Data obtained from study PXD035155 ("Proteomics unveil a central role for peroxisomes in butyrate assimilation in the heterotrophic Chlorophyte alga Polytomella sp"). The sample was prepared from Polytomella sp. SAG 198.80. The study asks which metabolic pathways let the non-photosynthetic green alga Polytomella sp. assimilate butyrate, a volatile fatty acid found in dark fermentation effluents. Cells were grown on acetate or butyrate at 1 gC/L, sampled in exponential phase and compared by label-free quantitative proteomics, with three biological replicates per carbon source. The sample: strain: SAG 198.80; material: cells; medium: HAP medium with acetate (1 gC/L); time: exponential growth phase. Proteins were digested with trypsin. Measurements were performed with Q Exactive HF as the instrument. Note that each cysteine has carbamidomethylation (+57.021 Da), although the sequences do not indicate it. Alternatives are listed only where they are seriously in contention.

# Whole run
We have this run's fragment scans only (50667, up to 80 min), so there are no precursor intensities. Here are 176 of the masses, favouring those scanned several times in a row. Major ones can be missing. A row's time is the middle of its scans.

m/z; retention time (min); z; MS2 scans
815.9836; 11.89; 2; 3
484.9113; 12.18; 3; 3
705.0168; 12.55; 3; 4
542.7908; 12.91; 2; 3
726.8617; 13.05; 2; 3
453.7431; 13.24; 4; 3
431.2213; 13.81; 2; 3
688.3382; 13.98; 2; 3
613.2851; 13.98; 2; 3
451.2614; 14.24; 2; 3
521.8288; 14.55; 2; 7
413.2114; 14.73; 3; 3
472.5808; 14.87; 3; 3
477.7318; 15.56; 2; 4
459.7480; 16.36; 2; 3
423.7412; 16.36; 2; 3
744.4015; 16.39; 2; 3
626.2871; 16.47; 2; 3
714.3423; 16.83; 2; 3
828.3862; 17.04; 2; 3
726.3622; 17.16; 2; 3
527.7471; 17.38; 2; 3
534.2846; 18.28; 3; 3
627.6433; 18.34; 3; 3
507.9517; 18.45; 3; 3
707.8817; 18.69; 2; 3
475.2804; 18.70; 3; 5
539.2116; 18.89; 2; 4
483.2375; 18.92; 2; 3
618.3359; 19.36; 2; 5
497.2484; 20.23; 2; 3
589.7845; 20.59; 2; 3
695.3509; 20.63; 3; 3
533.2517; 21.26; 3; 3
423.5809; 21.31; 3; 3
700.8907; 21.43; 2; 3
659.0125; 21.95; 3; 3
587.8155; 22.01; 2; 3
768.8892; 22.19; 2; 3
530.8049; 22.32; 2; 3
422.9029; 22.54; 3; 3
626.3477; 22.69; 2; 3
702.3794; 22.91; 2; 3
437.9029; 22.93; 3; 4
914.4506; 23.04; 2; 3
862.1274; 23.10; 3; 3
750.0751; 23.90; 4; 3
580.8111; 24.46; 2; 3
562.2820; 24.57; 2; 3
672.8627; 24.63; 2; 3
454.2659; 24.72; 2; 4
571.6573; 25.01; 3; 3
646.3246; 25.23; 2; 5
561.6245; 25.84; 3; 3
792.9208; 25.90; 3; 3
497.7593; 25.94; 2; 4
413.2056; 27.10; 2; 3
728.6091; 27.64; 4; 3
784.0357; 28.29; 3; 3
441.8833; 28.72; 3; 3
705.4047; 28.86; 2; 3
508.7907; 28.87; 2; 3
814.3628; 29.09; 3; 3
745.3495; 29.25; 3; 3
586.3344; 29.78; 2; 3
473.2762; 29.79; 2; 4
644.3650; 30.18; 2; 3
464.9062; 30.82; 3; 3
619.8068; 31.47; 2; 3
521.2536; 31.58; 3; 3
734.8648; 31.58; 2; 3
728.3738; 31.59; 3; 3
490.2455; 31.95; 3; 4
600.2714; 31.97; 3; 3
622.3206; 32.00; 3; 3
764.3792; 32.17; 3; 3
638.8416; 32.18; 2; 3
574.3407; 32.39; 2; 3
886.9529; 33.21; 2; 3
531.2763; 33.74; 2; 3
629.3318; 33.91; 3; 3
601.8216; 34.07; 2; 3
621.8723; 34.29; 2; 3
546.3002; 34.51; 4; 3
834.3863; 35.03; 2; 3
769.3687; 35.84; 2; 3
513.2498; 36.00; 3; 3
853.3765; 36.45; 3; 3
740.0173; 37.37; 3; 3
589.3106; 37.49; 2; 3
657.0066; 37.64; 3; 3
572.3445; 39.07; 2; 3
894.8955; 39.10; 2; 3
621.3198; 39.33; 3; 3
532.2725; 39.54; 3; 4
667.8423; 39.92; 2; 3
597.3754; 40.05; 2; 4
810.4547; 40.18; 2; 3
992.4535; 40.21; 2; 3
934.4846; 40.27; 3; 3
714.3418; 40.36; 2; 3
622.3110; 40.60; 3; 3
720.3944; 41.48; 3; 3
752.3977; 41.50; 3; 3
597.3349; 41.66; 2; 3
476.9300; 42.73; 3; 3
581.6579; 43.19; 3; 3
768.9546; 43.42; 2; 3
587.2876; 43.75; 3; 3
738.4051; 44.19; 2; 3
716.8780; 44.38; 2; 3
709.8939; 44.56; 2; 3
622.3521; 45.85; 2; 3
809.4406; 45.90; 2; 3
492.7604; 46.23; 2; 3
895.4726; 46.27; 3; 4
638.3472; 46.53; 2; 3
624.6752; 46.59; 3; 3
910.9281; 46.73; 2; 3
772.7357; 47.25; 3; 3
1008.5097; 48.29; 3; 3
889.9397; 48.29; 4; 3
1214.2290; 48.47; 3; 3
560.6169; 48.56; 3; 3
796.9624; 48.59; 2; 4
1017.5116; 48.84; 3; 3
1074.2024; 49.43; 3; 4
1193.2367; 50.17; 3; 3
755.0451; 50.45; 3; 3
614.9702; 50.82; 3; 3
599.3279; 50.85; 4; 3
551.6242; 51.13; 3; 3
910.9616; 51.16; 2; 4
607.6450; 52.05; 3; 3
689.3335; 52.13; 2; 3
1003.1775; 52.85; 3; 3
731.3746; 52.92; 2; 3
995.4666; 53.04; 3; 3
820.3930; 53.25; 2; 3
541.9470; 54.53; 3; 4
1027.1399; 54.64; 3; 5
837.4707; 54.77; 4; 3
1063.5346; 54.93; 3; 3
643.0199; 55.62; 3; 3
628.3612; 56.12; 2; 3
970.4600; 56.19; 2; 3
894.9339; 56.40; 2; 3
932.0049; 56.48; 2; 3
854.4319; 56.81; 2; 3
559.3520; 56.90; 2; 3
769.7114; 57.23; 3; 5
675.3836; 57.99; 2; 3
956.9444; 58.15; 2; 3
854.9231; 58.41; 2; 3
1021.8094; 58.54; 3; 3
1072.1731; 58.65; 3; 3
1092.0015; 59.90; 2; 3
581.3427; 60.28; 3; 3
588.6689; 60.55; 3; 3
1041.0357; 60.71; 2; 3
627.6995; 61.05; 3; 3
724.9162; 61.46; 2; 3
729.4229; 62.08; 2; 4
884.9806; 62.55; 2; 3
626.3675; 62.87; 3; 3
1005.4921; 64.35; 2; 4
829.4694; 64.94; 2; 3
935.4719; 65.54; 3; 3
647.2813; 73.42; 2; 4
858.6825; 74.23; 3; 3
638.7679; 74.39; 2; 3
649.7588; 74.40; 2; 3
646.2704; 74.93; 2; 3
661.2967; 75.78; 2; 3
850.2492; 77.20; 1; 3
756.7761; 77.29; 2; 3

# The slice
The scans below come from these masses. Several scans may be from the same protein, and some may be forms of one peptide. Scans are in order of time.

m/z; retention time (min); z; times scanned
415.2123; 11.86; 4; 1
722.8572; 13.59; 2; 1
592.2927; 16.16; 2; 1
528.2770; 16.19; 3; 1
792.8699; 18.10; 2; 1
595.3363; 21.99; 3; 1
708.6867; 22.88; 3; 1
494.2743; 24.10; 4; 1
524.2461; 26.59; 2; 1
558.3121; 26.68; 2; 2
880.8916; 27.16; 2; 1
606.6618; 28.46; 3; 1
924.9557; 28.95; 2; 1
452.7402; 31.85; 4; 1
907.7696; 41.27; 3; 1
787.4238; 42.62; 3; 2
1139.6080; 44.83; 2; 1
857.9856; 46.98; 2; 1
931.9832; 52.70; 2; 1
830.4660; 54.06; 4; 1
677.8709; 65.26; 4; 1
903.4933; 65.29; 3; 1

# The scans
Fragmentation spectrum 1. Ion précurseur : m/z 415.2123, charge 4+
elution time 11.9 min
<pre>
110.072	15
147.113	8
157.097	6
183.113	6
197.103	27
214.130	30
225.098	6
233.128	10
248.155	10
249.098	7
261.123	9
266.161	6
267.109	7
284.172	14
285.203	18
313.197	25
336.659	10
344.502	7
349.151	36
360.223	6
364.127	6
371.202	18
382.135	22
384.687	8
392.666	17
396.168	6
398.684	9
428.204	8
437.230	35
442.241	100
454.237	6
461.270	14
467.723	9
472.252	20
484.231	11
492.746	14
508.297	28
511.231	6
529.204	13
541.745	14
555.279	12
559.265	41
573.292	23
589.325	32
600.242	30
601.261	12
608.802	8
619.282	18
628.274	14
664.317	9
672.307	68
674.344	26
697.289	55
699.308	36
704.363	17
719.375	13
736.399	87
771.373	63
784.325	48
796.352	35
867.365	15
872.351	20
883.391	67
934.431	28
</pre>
What it could be:
* GRVEVDEHFQTNVK, 0.99
Peak assignments: 110.07 (imm(H)), 147.11 (y1), 197.10 (b2-NH3), 214.13 (b2), 285.20 (a3), 313.20 (b3), 360.22 (y3), 364.13 (int. DEH-H2O), 382.14 (int. DEH), 437.23 (y7²⁺), 442.24 (b4), 461.27 (y4), 492.75 (y8-H2O²⁺), 529.20 (int. DEHF), 559.27 (y9²⁺), 589.33 (y5), 608.80 (y10²⁺), 664.32 (y11-H2O²⁺), 719.38 (y6-NH3), 736.40 (y6)
Probably mixed in: SPFEHADVVTTTSHK (4+), giving 284.17 (y2), 371.20 (y3), 472.25 (y4), 674.34 (y6), 784.33 (b7), 883.39 (b8)

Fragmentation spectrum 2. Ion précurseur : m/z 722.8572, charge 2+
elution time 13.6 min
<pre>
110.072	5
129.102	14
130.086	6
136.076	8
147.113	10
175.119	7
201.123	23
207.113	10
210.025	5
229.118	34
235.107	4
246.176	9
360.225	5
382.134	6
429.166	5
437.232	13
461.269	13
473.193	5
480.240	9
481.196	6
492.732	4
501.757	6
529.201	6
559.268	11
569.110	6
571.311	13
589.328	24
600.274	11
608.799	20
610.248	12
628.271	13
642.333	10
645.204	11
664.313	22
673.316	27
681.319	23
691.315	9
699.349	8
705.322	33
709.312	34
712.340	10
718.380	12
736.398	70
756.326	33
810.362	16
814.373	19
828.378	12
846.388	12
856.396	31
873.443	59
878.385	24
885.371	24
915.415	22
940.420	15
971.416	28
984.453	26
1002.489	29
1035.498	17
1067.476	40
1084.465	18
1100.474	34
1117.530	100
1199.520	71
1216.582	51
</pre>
Compared with scan 1, the neutral mass is about 213.12 Da lighter. Recurring here: scan 1's y1, y3, y4, y5, y6, y7²⁺, y9²⁺ and y10²⁺. Moved by the same mass: that scan's b4 to 229.12 (b2 here).
What it could be:
* VEVDEHFQTNVK, 0.99
Peak assignments: 110.07 (imm(H)), 129.10 (y1-H2O), 130.09 (y1-NH3), 147.11 (y1), 201.12 (a2), 229.12 (b2), 360.23 (y3), 382.13 (int. DEH), 437.23 (y7²⁺), 461.27 (y4), 492.73 (b8²⁺), 501.76 (y8²⁺), 529.20 (int. DEHF), 559.27 (y9²⁺), 571.31 (y5-H2O), 589.33 (y5), 600.27 (b10²⁺), 608.80 (y10²⁺), 664.31 (y11-H2O²⁺), 673.32 (y11²⁺), 681.32 (a6), 691.32 (b6-H2O), 709.31 (b6), 718.38 (y6-H2O), 736.40 (y6), 856.40 (b7), 873.44 (y7), 984.45 (b8), 1002.49 (y8), 1067.48 (b9-H2O), 1117.53 (y9), 1199.52 (b10), 1216.58 (y10)

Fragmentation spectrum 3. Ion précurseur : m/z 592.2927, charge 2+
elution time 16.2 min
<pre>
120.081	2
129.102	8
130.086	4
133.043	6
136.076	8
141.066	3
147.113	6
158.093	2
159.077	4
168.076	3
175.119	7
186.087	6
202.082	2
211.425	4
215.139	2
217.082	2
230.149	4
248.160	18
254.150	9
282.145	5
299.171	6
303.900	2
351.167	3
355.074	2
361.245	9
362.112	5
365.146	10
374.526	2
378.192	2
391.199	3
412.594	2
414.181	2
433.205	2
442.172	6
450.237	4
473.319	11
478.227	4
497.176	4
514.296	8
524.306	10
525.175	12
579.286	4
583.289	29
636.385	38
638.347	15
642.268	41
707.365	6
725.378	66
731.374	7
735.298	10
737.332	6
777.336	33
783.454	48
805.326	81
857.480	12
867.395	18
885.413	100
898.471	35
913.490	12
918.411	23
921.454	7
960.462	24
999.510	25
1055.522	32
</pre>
What it could be:
* QGICSNYLTK, 0.99
Peak assignments: 129.10 (y1-H2O), 130.09 (y1-NH3), 133.04 (imm(C(cam))), 136.08 (imm(Y)), 147.11 (y1), 158.09 (a2), 168.08 (b2-H2O), 186.09 (b2), 202.08 (int. SN), 215.14 (int. LT), 230.15 (y2-H2O), 248.16 (y2), 282.15 (b3-NH3), 299.17 (b3), 361.25 (y3), 362.11 (int. CSN), 365.15 (int. SNY), 391.20 (int. NYL), 442.17 (b4-NH3), 478.23 (int. SNYL), 524.31 (y4), 525.18 (int. CSNY), 583.29 (precursor-H2O²⁺), 638.35 (y5), 642.27 (b6-H2O), 707.37 (y6-H2O), 725.38 (y6), 805.33 (b7-H2O), 867.40 (y7-H2O), 885.41 (y7), 918.41 (b8-H2O), 1055.52 (y9)

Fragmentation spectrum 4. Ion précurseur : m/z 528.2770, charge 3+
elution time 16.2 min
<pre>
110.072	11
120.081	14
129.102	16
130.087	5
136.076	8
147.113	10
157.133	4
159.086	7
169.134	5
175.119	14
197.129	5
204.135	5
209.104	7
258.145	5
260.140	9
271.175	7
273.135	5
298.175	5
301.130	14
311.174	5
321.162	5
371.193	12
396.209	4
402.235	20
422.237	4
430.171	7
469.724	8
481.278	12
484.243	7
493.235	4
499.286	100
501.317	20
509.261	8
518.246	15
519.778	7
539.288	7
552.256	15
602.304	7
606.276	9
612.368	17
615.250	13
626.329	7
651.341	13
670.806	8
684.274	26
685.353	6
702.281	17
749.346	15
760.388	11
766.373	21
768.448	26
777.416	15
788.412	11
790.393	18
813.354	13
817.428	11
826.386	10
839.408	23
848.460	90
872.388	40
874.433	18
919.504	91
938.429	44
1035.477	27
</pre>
What it could be:
* YHEGQSLGVIPPGTK, 0.99
Peak assignments: 110.07 (imm(H)), 129.10 (y1-H2O), 130.09 (y1-NH3), 136.08 (imm(Y)), 147.11 (y1), 258.15 (int. SLG), 273.14 (a2), 298.18 (y6-NH3²⁺), 301.13 (b2), 402.24 (y4), 430.17 (b3), 481.28 (y5-H2O), 499.29 (y5), 612.37 (y6), 615.25 (b5), 684.27 (b6-H2O), 702.28 (b6), 872.39 (b8)

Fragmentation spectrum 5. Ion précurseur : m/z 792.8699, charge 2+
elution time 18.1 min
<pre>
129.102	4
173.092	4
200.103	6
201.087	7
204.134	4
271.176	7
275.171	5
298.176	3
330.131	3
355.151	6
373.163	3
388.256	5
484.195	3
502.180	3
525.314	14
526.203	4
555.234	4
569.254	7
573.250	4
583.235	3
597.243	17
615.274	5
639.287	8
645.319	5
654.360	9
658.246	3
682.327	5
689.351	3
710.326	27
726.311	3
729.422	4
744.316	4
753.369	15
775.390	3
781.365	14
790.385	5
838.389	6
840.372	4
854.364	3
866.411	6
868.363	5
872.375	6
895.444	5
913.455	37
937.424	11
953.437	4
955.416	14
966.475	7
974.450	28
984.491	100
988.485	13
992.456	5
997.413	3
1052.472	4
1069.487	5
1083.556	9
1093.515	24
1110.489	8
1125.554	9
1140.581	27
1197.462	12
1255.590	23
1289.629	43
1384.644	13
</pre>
What it could be:
* AEEDGVACVEHIAGK, 0.99
Peak assignments: 129.10 (y1-H2O), 173.09 (a2), 201.09 (b2), 204.13 (y2), 275.17 (y3), 330.13 (b3), 388.26 (y4), 502.18 (b5), 525.31 (y5), 526.20 (int. CVEH), 583.24 (b6-H2O), 654.36 (y6), 895.44 (y8-H2O), 913.46 (y8), 966.48 (y9-H2O), 984.49 (y9), 1083.56 (y10), 1140.58 (y11), 1255.59 (y12), 1384.64 (y13)

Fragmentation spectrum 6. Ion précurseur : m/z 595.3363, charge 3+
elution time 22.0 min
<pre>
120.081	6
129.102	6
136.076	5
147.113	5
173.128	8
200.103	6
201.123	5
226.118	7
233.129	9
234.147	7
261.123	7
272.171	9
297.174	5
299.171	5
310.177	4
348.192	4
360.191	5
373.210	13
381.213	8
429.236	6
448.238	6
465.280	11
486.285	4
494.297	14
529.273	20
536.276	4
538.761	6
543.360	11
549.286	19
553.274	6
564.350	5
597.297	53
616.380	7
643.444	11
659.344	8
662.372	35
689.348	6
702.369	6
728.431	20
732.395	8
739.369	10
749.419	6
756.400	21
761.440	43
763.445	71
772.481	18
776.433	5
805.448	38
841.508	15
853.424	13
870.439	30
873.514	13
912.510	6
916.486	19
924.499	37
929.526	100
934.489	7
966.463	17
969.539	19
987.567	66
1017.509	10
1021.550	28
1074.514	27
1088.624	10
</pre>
What it could be:
* AQVKPAPAPYVLTDVSK, 0.99
Peak assignments: 129.10 (y1-H2O), 136.08 (imm(Y)), 147.11 (y1), 200.10 (b2), 234.15 (y2), 299.17 (b3), 360.19 (int. PYV), 429.24 (int. VLTD), 448.24 (y4), 549.29 (y5), 662.37 (y6), 689.35 (int. PYVLTD), 761.44 (y7), 763.45 (b8), 924.50 (y8), 1021.55 (y9)

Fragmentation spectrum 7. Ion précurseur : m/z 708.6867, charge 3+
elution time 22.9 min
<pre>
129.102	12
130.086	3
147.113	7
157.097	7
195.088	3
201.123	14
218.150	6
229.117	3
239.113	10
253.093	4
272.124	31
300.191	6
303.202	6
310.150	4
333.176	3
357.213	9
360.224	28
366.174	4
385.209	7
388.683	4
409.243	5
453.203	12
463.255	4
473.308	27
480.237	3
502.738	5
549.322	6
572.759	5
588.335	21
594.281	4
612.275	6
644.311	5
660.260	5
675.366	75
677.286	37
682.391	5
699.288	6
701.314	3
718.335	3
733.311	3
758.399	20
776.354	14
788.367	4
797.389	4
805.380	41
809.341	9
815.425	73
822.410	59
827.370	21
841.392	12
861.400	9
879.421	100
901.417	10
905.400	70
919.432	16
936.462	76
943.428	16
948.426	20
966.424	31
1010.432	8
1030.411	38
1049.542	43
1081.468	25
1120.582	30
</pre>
What it could be:
* M(ox)KSANEVEVALNDGTSTTLK, 0.90
Peak assignments: 129.10 (y1-H2O), 130.09 (y1-NH3), 147.11 (y1), 388.68 (b7²⁺), 453.20 (b8²⁺), 502.74 (b9²⁺), 549.32 (y5), 660.26 (b6-NH3), 677.29 (b6), 776.35 (b7), 788.37 (b15²⁺), 822.41 (y8), 905.40 (b8), 919.43 (y9-NH3), 936.46 (y9), 1049.54 (y10), 1120.58 (y11)

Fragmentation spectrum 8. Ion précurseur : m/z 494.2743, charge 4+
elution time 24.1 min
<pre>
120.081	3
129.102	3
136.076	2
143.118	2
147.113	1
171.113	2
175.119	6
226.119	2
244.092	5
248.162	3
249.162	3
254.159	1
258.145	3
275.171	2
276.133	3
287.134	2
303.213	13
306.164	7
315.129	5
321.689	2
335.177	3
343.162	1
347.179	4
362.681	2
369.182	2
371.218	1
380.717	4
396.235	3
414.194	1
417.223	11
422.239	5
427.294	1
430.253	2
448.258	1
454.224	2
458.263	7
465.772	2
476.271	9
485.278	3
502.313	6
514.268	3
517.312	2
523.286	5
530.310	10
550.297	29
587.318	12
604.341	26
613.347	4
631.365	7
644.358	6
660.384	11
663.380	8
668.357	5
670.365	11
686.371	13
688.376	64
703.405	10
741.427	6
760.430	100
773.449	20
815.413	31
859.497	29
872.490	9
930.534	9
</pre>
What it could be:
* RPYLTGLGADAVGVSVDKR, 0.99
Peak assignments: 136.08 (imm(Y)), 143.12 (int. GL-CO), 171.11 (int. GL), 175.12 (y1), 244.09 (int. GAD), 254.16 (b2), 303.21 (y2), 315.13 (int. GADA), 343.16 (int. DAVG), 380.72 (y7²⁺), 417.22 (b3), 430.25 (y8²⁺), 465.77 (y9²⁺), 502.31 (a4), 514.27 (b10-NH3²⁺), 517.31 (y4), 523.29 (y10²⁺), 530.31 (b4), 587.32 (y12²⁺), 604.34 (y5), 613.35 (b5-H2O), 660.38 (a6), 670.37 (b6-H2O), 688.38 (b6), 703.41 (y6), 760.43 (y7), 859.50 (y8), 930.53 (y9)
Probably mixed in: KLLTDDEIGAFQK (3+), giving 147.11 (y1), 275.17 (y2), 422.24 (y3), 550.30 (y5), 663.38 (y6), 686.37 (b6), 815.41 (b7)

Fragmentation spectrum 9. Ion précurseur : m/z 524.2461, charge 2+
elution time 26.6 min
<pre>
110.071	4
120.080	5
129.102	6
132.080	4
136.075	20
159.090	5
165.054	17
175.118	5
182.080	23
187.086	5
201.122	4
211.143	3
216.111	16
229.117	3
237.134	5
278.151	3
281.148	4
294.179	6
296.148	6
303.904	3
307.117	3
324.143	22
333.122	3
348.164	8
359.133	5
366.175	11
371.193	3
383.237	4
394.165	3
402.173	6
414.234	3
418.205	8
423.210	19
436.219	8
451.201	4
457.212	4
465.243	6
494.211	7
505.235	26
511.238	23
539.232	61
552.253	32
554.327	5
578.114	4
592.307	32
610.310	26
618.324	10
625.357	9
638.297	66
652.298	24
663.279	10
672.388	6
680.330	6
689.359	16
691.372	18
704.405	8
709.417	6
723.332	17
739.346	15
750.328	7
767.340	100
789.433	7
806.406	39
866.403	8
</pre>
What it could be:
* SQWHVEVY, 0.95
Peak assignments: 110.07 (imm(H)), 136.08 (imm(Y)), 159.09 (imm(W)), 182.08 (y1), 281.15 (y2), 348.16 (int. HVE-H2O), 366.18 (int. HVE), 402.17 (b3), 423.21 (int. WHV), 465.24 (int. HVEV), 511.24 (a4), 539.23 (b4), 552.25 (int. WHVE), 638.30 (b5), 739.35 (a6), 767.34 (b6), 866.40 (b7)

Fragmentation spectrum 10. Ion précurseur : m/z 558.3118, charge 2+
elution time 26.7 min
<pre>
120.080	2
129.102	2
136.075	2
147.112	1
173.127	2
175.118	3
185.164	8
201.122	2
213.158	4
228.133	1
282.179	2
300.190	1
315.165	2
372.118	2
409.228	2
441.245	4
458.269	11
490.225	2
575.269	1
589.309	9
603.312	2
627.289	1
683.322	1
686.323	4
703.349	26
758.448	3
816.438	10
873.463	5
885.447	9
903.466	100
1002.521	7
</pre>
What it could be:
* LVSLNMPVSR, 0.99
Peak assignments: 173.13 (int. SL-CO), 175.12 (y1), 185.16 (a2), 201.12 (int. SL), 213.16 (b2), 228.13 (int. LN), 282.18 (b3-H2O), 300.19 (b3), 315.17 (int. SLN), 441.25 (y4-NH3), 458.27 (y4), 589.31 (y5), 686.32 (y6-NH3), 703.35 (y6), 816.44 (y7), 885.45 (y8-H2O), 903.47 (y8)

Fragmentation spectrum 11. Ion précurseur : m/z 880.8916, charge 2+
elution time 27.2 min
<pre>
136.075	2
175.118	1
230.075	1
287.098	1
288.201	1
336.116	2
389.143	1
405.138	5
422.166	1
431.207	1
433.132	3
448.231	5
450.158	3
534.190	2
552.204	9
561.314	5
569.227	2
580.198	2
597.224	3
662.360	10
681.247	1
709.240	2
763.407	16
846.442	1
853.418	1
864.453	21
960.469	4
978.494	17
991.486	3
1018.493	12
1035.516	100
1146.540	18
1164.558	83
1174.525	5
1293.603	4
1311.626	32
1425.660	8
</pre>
What it could be:
* YGDNFEGNTTTLCIR, 0.99
Peak assignments: 136.08 (imm(Y)), 175.12 (y1), 230.08 (int. DN), 287.10 (int. GDN), 288.20 (y2), 336.12 (b3), 422.17 (a4), 431.21 (y3-NH3), 433.13 (b4-NH3), 448.23 (y3), 450.16 (b4), 561.31 (y4), 569.23 (a5), 580.20 (b5-NH3), 597.22 (b5), 662.36 (y5), 709.24 (b6-NH3), 763.41 (y6), 846.44 (y7-H2O), 864.45 (y7), 978.49 (y8), 1018.49 (y9-NH3), 1035.52 (y9), 1146.54 (y10-H2O), 1164.56 (y10), 1293.60 (y11-H2O), 1311.63 (y11), 1425.66 (y12)

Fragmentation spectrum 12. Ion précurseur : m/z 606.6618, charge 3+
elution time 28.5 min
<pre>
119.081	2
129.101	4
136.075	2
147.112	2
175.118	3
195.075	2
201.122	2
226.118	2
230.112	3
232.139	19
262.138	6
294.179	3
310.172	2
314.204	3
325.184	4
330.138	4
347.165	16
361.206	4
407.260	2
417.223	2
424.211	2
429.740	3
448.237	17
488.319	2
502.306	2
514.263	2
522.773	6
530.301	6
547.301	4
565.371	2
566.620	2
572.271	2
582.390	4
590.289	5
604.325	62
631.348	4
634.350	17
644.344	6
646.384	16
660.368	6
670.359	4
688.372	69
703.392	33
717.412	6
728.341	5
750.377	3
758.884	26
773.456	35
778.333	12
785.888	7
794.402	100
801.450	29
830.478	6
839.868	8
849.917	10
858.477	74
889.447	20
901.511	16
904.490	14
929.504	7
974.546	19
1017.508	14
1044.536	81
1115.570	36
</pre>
Compared with scan 8, this peptide measures about 156.10 Da lighter. The peaks in common include scan 8's b3, b4 and b6. Moved by the same mass: scan 8's y2 to 147.11 (y1 here), y4 to 361.21 (y3 here), y5 to 448.24 (y4 here), y6 to 547.30 (y5 here), y7 to 604.33 (y6 here).
What it could be:
* RPYLTGLGADAVGVSVDK, 0.99
Peak assignments: 129.10 (y1-H2O), 136.08 (imm(Y)), 147.11 (y1), 262.14 (y2), 361.21 (y3), 417.22 (b3), 429.74 (b8²⁺), 448.24 (y4), 502.31 (a4), 514.26 (b10-NH3²⁺), 522.77 (b10²⁺), 530.30 (b4), 547.30 (y5), 604.33 (y6), 631.35 (b5), 670.36 (b6-H2O), 688.37 (b6), 703.39 (y7), 773.46 (a7), 801.45 (b7), 830.48 (a8), 858.48 (b8), 889.45 (y9), 901.51 (a9), 929.50 (b9), 1017.51 (y11), 1044.54 (b10), 1115.57 (b11)

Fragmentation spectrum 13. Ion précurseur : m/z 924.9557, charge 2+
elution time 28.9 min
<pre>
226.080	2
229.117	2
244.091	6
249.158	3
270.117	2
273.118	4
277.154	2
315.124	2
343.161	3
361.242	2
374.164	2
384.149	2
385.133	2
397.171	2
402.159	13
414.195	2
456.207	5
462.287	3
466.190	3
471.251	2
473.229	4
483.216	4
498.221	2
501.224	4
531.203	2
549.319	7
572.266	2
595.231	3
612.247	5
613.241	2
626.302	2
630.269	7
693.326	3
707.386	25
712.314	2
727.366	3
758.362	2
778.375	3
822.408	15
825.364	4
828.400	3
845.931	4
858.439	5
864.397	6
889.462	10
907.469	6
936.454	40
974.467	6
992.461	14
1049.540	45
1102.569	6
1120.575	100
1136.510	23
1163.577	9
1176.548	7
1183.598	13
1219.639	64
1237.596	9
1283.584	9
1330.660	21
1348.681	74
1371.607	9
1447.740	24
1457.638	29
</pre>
Against scan 7, this peptide measures about 275.14 Da lighter. Recurring here: that scan's y5, y8, y9, y10 and y11. Moved by the same mass: scan 7's b7 to 501.22 (b5 here), b8 to 630.27 (b6 here).
What it could be:
* SANEVEVALNDGTSTTLK, 0.99
Peak assignments: 226.08 (int. NE-H2O), 229.12 (int. EV), 244.09 (int. NE), 273.12 (b3), 361.24 (y3), 374.16 (a4), 384.15 (b4-H2O), 385.13 (b4-NH3), 402.16 (b4), 414.20 (int. ANEV), 462.29 (y4), 473.23 (a5), 483.22 (b5-H2O), 501.22 (b5), 549.32 (y5), 613.24 (b6-NH3), 630.27 (b6), 707.39 (y7), 712.31 (b7-NH3), 822.41 (y8), 845.93 (y16²⁺), 936.45 (y9), 1049.54 (y10), 1102.57 (y11-H2O), 1120.58 (y11), 1219.64 (y12), 1330.66 (y13-H2O), 1348.68 (y13), 1447.74 (y14)

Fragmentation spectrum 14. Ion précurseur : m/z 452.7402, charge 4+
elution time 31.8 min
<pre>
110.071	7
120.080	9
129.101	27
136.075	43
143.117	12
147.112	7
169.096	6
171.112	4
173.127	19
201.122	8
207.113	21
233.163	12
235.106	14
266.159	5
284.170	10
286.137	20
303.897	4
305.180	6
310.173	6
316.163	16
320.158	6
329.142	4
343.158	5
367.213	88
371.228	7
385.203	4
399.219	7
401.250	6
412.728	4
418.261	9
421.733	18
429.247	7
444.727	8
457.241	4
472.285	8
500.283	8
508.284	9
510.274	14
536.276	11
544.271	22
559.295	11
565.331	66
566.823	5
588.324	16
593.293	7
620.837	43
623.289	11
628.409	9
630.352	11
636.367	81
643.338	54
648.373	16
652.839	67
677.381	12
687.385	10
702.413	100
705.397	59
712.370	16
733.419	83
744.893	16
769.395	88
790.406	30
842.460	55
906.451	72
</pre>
What it could be:
* GVYAIGDIIHGPM(ox)LAHK, 0.99
Peak assignments: 110.07 (imm(H)), 129.10 (a2), 136.08 (imm(Y)), 147.11 (y1), 266.16 (y2-H2O), 284.17 (y2), 286.14 (int. IGD), 320.16 (b3), 385.20 (y7²⁺), 399.22 (int. IGDI), 510.27 (y9²⁺), 566.82 (y10²⁺), 620.84 (y12-CH4SO²⁺), 652.84 (y12²⁺), 705.40 (y7-CH4SO), 712.37 (y6), 744.89 (y14²⁺), 769.40 (y7), 842.46 (y8-CH4SO), 906.45 (y8)

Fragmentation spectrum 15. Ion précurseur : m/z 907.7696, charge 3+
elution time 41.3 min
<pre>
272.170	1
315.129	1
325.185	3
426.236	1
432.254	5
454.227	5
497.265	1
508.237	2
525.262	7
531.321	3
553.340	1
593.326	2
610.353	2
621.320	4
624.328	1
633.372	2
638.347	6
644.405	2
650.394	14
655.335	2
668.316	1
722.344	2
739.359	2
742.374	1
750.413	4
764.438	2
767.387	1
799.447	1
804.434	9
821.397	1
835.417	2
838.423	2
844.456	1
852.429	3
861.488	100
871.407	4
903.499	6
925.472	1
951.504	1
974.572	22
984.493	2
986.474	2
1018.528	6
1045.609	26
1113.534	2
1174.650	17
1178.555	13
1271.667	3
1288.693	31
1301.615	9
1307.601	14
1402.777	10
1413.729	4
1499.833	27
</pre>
What it could be:
* LSTEPSKGGEVSEIECDVCLVSIGR, 0.90
Peak assignments: 432.25 (y4), 531.32 (y5), 644.41 (y6), 804.43 (y7), 903.50 (y8), 986.47 (b10), 1018.53 (y9), 1178.56 (y10), 1301.62 (b13), 1307.60 (y11)

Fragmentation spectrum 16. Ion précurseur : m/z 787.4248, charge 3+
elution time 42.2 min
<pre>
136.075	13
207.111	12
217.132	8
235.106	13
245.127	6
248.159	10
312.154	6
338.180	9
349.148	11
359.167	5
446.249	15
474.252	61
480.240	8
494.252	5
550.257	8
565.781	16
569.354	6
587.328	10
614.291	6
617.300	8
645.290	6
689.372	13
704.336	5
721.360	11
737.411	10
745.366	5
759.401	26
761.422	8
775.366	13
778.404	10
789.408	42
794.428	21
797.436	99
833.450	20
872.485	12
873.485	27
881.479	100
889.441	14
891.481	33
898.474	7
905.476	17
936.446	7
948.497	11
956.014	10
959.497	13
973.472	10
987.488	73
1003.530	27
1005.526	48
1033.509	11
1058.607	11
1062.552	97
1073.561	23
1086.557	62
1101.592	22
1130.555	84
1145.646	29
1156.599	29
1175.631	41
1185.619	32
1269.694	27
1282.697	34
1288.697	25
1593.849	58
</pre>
What it could be:
* STAEEKIDLVVIGGGPGGYVASIK, 0.90
Peak assignments: 136.08 (imm(Y)), 446.25 (y9²⁺), 494.25 (b9²⁺), 737.41 (y7), 759.40 (b7), 794.43 (y8), 873.49 (y9-H2O), 891.48 (y9), 948.50 (y10), 959.50 (a9), 987.49 (b9), 1005.53 (y11), 1062.55 (y12), 1086.56 (b10), 1175.63 (y13), 1185.62 (b11)

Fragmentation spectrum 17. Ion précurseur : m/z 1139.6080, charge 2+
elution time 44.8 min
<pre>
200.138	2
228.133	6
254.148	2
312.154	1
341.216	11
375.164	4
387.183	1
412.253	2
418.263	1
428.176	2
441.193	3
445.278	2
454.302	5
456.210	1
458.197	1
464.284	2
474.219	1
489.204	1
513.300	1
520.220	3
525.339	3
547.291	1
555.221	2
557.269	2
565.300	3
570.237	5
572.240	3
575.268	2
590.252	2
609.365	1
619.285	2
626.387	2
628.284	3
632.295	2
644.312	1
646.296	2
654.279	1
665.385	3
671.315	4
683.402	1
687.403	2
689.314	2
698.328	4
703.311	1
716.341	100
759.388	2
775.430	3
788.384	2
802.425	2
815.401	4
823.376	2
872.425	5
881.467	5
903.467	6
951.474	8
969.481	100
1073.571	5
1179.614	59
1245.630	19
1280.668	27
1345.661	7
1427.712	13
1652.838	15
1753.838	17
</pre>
What it could be:
* NILLATGSEVTPLPGVPVDEEK, 0.99
Peak assignments: 200.14 (a2), 228.13 (b2), 254.15 (int. PGV), 312.15 (int. PVD), 341.22 (b3), 387.18 (y3-H2O), 441.19 (int. PVDE), 454.30 (b4), 464.28 (int. PLPGV), 520.22 (y4), 525.34 (b5), 570.24 (int. PVDEE), 609.37 (b6-NH3), 619.29 (y5), 626.39 (b6), 665.39 (b7-H2O), 683.40 (b7), 698.33 (y6-H2O), 716.34 (y6), 815.40 (y7), 872.43 (y8), 881.47 (b9-H2O), 951.47 (y9-H2O), 969.48 (y9), 1073.57 (y21-H2O²⁺), 1179.61 (y11), 1280.67 (y12), 1652.84 (y16)

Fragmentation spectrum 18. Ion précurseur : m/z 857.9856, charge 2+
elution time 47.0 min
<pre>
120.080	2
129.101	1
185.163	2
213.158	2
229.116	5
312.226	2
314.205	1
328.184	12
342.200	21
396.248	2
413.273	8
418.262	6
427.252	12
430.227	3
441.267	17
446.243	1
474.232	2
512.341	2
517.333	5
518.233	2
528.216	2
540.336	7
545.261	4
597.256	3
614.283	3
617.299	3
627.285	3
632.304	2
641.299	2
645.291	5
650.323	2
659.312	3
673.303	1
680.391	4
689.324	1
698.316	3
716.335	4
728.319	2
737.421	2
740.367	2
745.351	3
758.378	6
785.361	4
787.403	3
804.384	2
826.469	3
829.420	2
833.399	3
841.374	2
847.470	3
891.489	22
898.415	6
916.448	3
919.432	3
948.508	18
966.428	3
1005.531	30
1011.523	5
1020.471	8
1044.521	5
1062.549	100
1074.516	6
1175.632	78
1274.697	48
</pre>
Relative to scan 16, this peptide measures about 645.30 Da lighter. Recurring here: scan 16's y7, y9, y9²⁺, y10, y11, y12 and y13. Moved by the same mass: scan 16's b9 to 342.20 (b3 here), b10 to 441.27 (b4 here), b11 to 540.34 (b5 here).
What it could be:
* IDLVVIGGGPGGYVASIK, 0.99
Peak assignments: 129.10 (y1-H2O), 185.16 (int. LV-CO), 213.16 (int. LV), 229.12 (b2), 312.23 (int. LVV), 314.21 (a3), 328.18 (int. DLV), 342.20 (b3), 413.27 (a4), 418.26 (y4), 427.25 (int. DLVV), 441.27 (b4), 446.24 (y9²⁺), 474.23 (int. PGGYV), 512.34 (a5), 517.33 (y5), 540.34 (b5), 680.39 (y6), 737.42 (y7), 891.49 (y9), 948.51 (y10), 1005.53 (y11), 1062.55 (y12), 1175.63 (y13), 1274.70 (y14)

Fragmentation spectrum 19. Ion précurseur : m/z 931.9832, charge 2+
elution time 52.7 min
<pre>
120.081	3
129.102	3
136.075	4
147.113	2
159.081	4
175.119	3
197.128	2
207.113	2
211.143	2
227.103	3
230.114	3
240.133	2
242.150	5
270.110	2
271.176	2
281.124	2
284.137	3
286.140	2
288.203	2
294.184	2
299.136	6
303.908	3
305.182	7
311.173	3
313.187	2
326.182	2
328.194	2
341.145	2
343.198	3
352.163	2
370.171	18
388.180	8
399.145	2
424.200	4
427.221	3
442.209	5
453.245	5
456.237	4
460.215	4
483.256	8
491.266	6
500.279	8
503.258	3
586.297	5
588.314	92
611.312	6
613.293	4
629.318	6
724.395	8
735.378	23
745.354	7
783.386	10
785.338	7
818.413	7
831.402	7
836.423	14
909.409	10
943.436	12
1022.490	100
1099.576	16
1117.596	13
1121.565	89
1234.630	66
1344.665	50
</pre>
What it could be:
* SATGALQLVGETFPWSAK, 0.99
Peak assignments: 120.08 (imm(F)), 129.10 (y1-H2O), 147.11 (y1), 230.11 (int. ATG), 242.15 (int. LQ), 284.14 (int. PW), 286.14 (int. VGE), 299.14 (b4-H2O), 305.18 (y3), 313.19 (int. ALQ), 343.20 (int. TGAL), 370.17 (b5-H2O), 388.18 (b5), 442.21 (int. PWSA), 483.26 (b6-H2O), 491.27 (y4), 588.31 (y5), 611.31 (b7-H2O), 629.32 (b7), 724.40 (b8-H2O), 735.38 (y6), 818.41 (y7-H2O), 836.42 (y7), 1022.49 (y9), 1121.57 (y10), 1234.63 (y11)

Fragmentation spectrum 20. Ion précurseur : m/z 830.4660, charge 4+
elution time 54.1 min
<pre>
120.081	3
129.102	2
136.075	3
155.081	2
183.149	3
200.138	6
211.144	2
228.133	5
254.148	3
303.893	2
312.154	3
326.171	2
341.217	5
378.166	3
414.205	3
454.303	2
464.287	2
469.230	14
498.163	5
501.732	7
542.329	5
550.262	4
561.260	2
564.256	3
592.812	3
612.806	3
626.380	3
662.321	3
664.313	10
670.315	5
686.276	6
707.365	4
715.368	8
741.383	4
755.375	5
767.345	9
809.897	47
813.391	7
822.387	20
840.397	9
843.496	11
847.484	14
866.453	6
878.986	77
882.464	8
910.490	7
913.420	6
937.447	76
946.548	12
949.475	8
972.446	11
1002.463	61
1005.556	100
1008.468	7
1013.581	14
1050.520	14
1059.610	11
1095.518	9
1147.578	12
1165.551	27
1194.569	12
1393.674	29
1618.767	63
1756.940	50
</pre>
Compared with scan 17, the neutral mass is about 1040.63 Da heavier. Recurring here: scan 17's b2, b3, b4 and b6. Shifted by that mass: scan 17's y6 to 1756.94 (y17 here).
What it could be:
* NILLATGSEVTPLPGVPVDEEKIVSSTGALALK, 0.90
Peak assignments: 129.10 (y1-H2O), 200.14 (a2), 228.13 (b2), 254.15 (int. PGV), 312.15 (int. PVD), 341.22 (b3), 454.30 (b4), 464.29 (int. PLPGV), 626.38 (b6), 847.48 (y9), 878.99 (y17²⁺), 882.46 (b9-NH3), 946.55 (y10), 1005.56 (y20²⁺), 1756.94 (y17)

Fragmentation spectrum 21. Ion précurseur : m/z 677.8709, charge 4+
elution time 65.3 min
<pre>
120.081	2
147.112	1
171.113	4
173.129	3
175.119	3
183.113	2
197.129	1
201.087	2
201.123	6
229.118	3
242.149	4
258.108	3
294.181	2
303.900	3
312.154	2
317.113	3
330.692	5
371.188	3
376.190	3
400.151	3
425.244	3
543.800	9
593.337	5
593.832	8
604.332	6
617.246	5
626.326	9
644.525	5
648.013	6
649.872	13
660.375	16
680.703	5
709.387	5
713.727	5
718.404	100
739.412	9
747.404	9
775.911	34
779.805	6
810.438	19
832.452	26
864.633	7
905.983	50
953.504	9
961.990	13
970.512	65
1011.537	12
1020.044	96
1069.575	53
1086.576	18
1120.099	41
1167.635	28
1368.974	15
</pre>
What it could be:
* LGAEVTVVEFLDHIVPTLDSEIRR, 0.99
Peak assignments: 120.08 (imm(F)), 171.11 (b2), 173.13 (int. VT-CO), 175.12 (y1), 183.11 (int. VT-H2O), 197.13 (int. VP), 201.09 (int. AE), 201.12 (int. VT), 229.12 (int. EV), 242.15 (b3), 258.11 (int. GAE), 330.69 (y5²⁺), 371.19 (b4), 543.80 (y9²⁺), 593.34 (y10²⁺), 604.33 (y15³⁺), 649.87 (y11²⁺), 660.38 (y5), 709.39 (y12-H2O²⁺), 718.40 (y12²⁺), 775.91 (y13²⁺), 832.45 (y14²⁺), 905.98 (y15²⁺), 961.99 (y16-NH3²⁺), 970.51 (y16²⁺), 1011.54 (y17-NH3²⁺), 1020.04 (y17²⁺), 1069.58 (y18²⁺), 1086.58 (y9), 1120.10 (y19²⁺), 1167.64 (y10-H2O)

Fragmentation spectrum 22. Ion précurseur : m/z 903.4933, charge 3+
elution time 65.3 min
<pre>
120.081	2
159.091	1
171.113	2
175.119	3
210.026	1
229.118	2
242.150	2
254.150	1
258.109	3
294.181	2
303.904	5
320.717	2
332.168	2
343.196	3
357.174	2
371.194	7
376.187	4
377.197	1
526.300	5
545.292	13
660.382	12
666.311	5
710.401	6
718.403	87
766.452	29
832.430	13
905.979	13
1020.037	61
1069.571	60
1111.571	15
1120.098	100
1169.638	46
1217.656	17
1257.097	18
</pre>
Same neutral mass as scan 21, at another charge and at about the same time. Shared peaks include scan 21's b4, y1, y5, y12²⁺, y15²⁺, y17²⁺, y18²⁺ and y19²⁺.
What it could be:
* LGAEVTVVEFLDHIVPTLDSEIRR, 0.90
Peak assignments: 120.08 (imm(F)), 171.11 (b2), 175.12 (y1), 229.12 (int. EV), 242.15 (b3), 258.11 (int. GAE), 343.20 (a4), 357.17 (int. GAEV), 371.19 (b4), 376.19 (int. VEF), 660.38 (y5), 718.40 (y12²⁺), 905.98 (y15²⁺), 1020.04 (y17²⁺), 1069.57 (y18²⁺), 1120.10 (y19²⁺), 1169.64 (y20²⁺)

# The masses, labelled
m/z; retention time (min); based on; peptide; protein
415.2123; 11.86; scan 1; GRVEVDEHFQTNVK; Dihydrolipoyl dehydrogenase (A0A6U0UY25)
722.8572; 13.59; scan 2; VEVDEHFQTNVK; Dihydrolipoyl dehydrogenase (A0A6U0UY25)
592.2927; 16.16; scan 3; QGICSNYLTK; ferredoxin--NADP(+) reductase (A0A7S0YNY5)
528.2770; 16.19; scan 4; YHEGQSLGVIPPGTK; ferredoxin--NADP(+) reductase (A0A7S0YNY5)
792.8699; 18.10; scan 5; AEEDGVACVEHIAGK; Dihydrolipoyl dehydrogenase (A0A6U0UY25)
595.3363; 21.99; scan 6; AQVKPAPAPYVLTDVSK; ferredoxin--NADP(+) reductase (A0A7S0YNY5)
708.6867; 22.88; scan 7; M(ox)KSANEVEVALNDGTSTTLK; Dihydrolipoyl dehydrogenase (A0A6U0UY25)
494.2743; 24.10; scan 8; RPYLTGLGADAVGVSVDKR; Dihydrolipoyl dehydrogenase (A0A6U0UY25)
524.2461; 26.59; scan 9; SQWHVEVY; ferredoxin--NADP(+) reductase (A0A7S0YNY5)
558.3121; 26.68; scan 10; LVSLNMPVSR; Thioredoxin domain-containing protein (A0A7S0UQ79)
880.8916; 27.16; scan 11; YGDNFEGNTTTLCIR; ferredoxin--NADP(+) reductase (A0A7S0YNY5)
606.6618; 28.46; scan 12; RPYLTGLGADAVGVSVDK; Dihydrolipoyl dehydrogenase (A0A6U0UY25)
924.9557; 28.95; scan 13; SANEVEVALNDGTSTTLK; Dihydrolipoyl dehydrogenase (A0A6U0UY25)
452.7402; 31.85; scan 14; GVYAIGDIIHGPM(ox)LAHK; Dihydrolipoyl dehydrogenase (A0A6U0UY25)
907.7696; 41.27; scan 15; LSTEPSKGGEVSEIECDVCLVSIGR; Dihydrolipoyl dehydrogenase (A0A6U0UY25)
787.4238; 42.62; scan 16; STAEEKIDLVVIGGGPGGYVASIK; Dihydrolipoyl dehydrogenase (A0A6U0UY25)
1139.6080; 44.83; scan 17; NILLATGSEVTPLPGVPVDEEK; Dihydrolipoyl dehydrogenase (A0A6U0UY25)
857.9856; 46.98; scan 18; IDLVVIGGGPGGYVASIK; Dihydrolipoyl dehydrogenase (A0A6U0UY25)
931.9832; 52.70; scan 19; SATGALQLVGETFPWSAK; Thioredoxin domain-containing protein (A0A7S0UQ79)
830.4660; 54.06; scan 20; NILLATGSEVTPLPGVPVDEEKIVSSTGALALK; Dihydrolipoyl dehydrogenase (A0A6U0UY25)
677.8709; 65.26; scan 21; LGAEVTVVEFLDHIVPTLDSEIRR; Dihydrolipoyl dehydrogenase (A0A6U0UY25)
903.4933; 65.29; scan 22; LGAEVTVVEFLDHIVPTLDSEIRR; Dihydrolipoyl dehydrogenase (A0A6U0UY25)

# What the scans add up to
- Scans 1, 2, 5, 7, 8, 12, 13, 14, 15, 16, 17, 18, 20, 21 and 22: 14 peptides of Dihydrolipoyl dehydrogenase (PPAR00522_LOCUS5763, A0A6U0UY25, Polytomella parva). These scans cover residues 34-57, 153-172, 175-207, 232-255 and 286-375 of its 504 residues.
- Scans 3, 4, 6, 9 and 11: 5 peptides of ferredoxin--NADP(+) reductase (PPAR00522_LOCUS18055, A0A7S0YNY5, Polytomella parva). These scans cover residues 27-43, 97-111, 133-147, 164-173 and 341-348 of its 348 residues.
- Scans 10 and 19: 2 peptides of Thioredoxin domain-containing protein (PPAR00522_LOCUS5317, A0A7S0UQ79, Polytomella parva). These scans cover residues 249-258 and 600-617 of its 669 residues.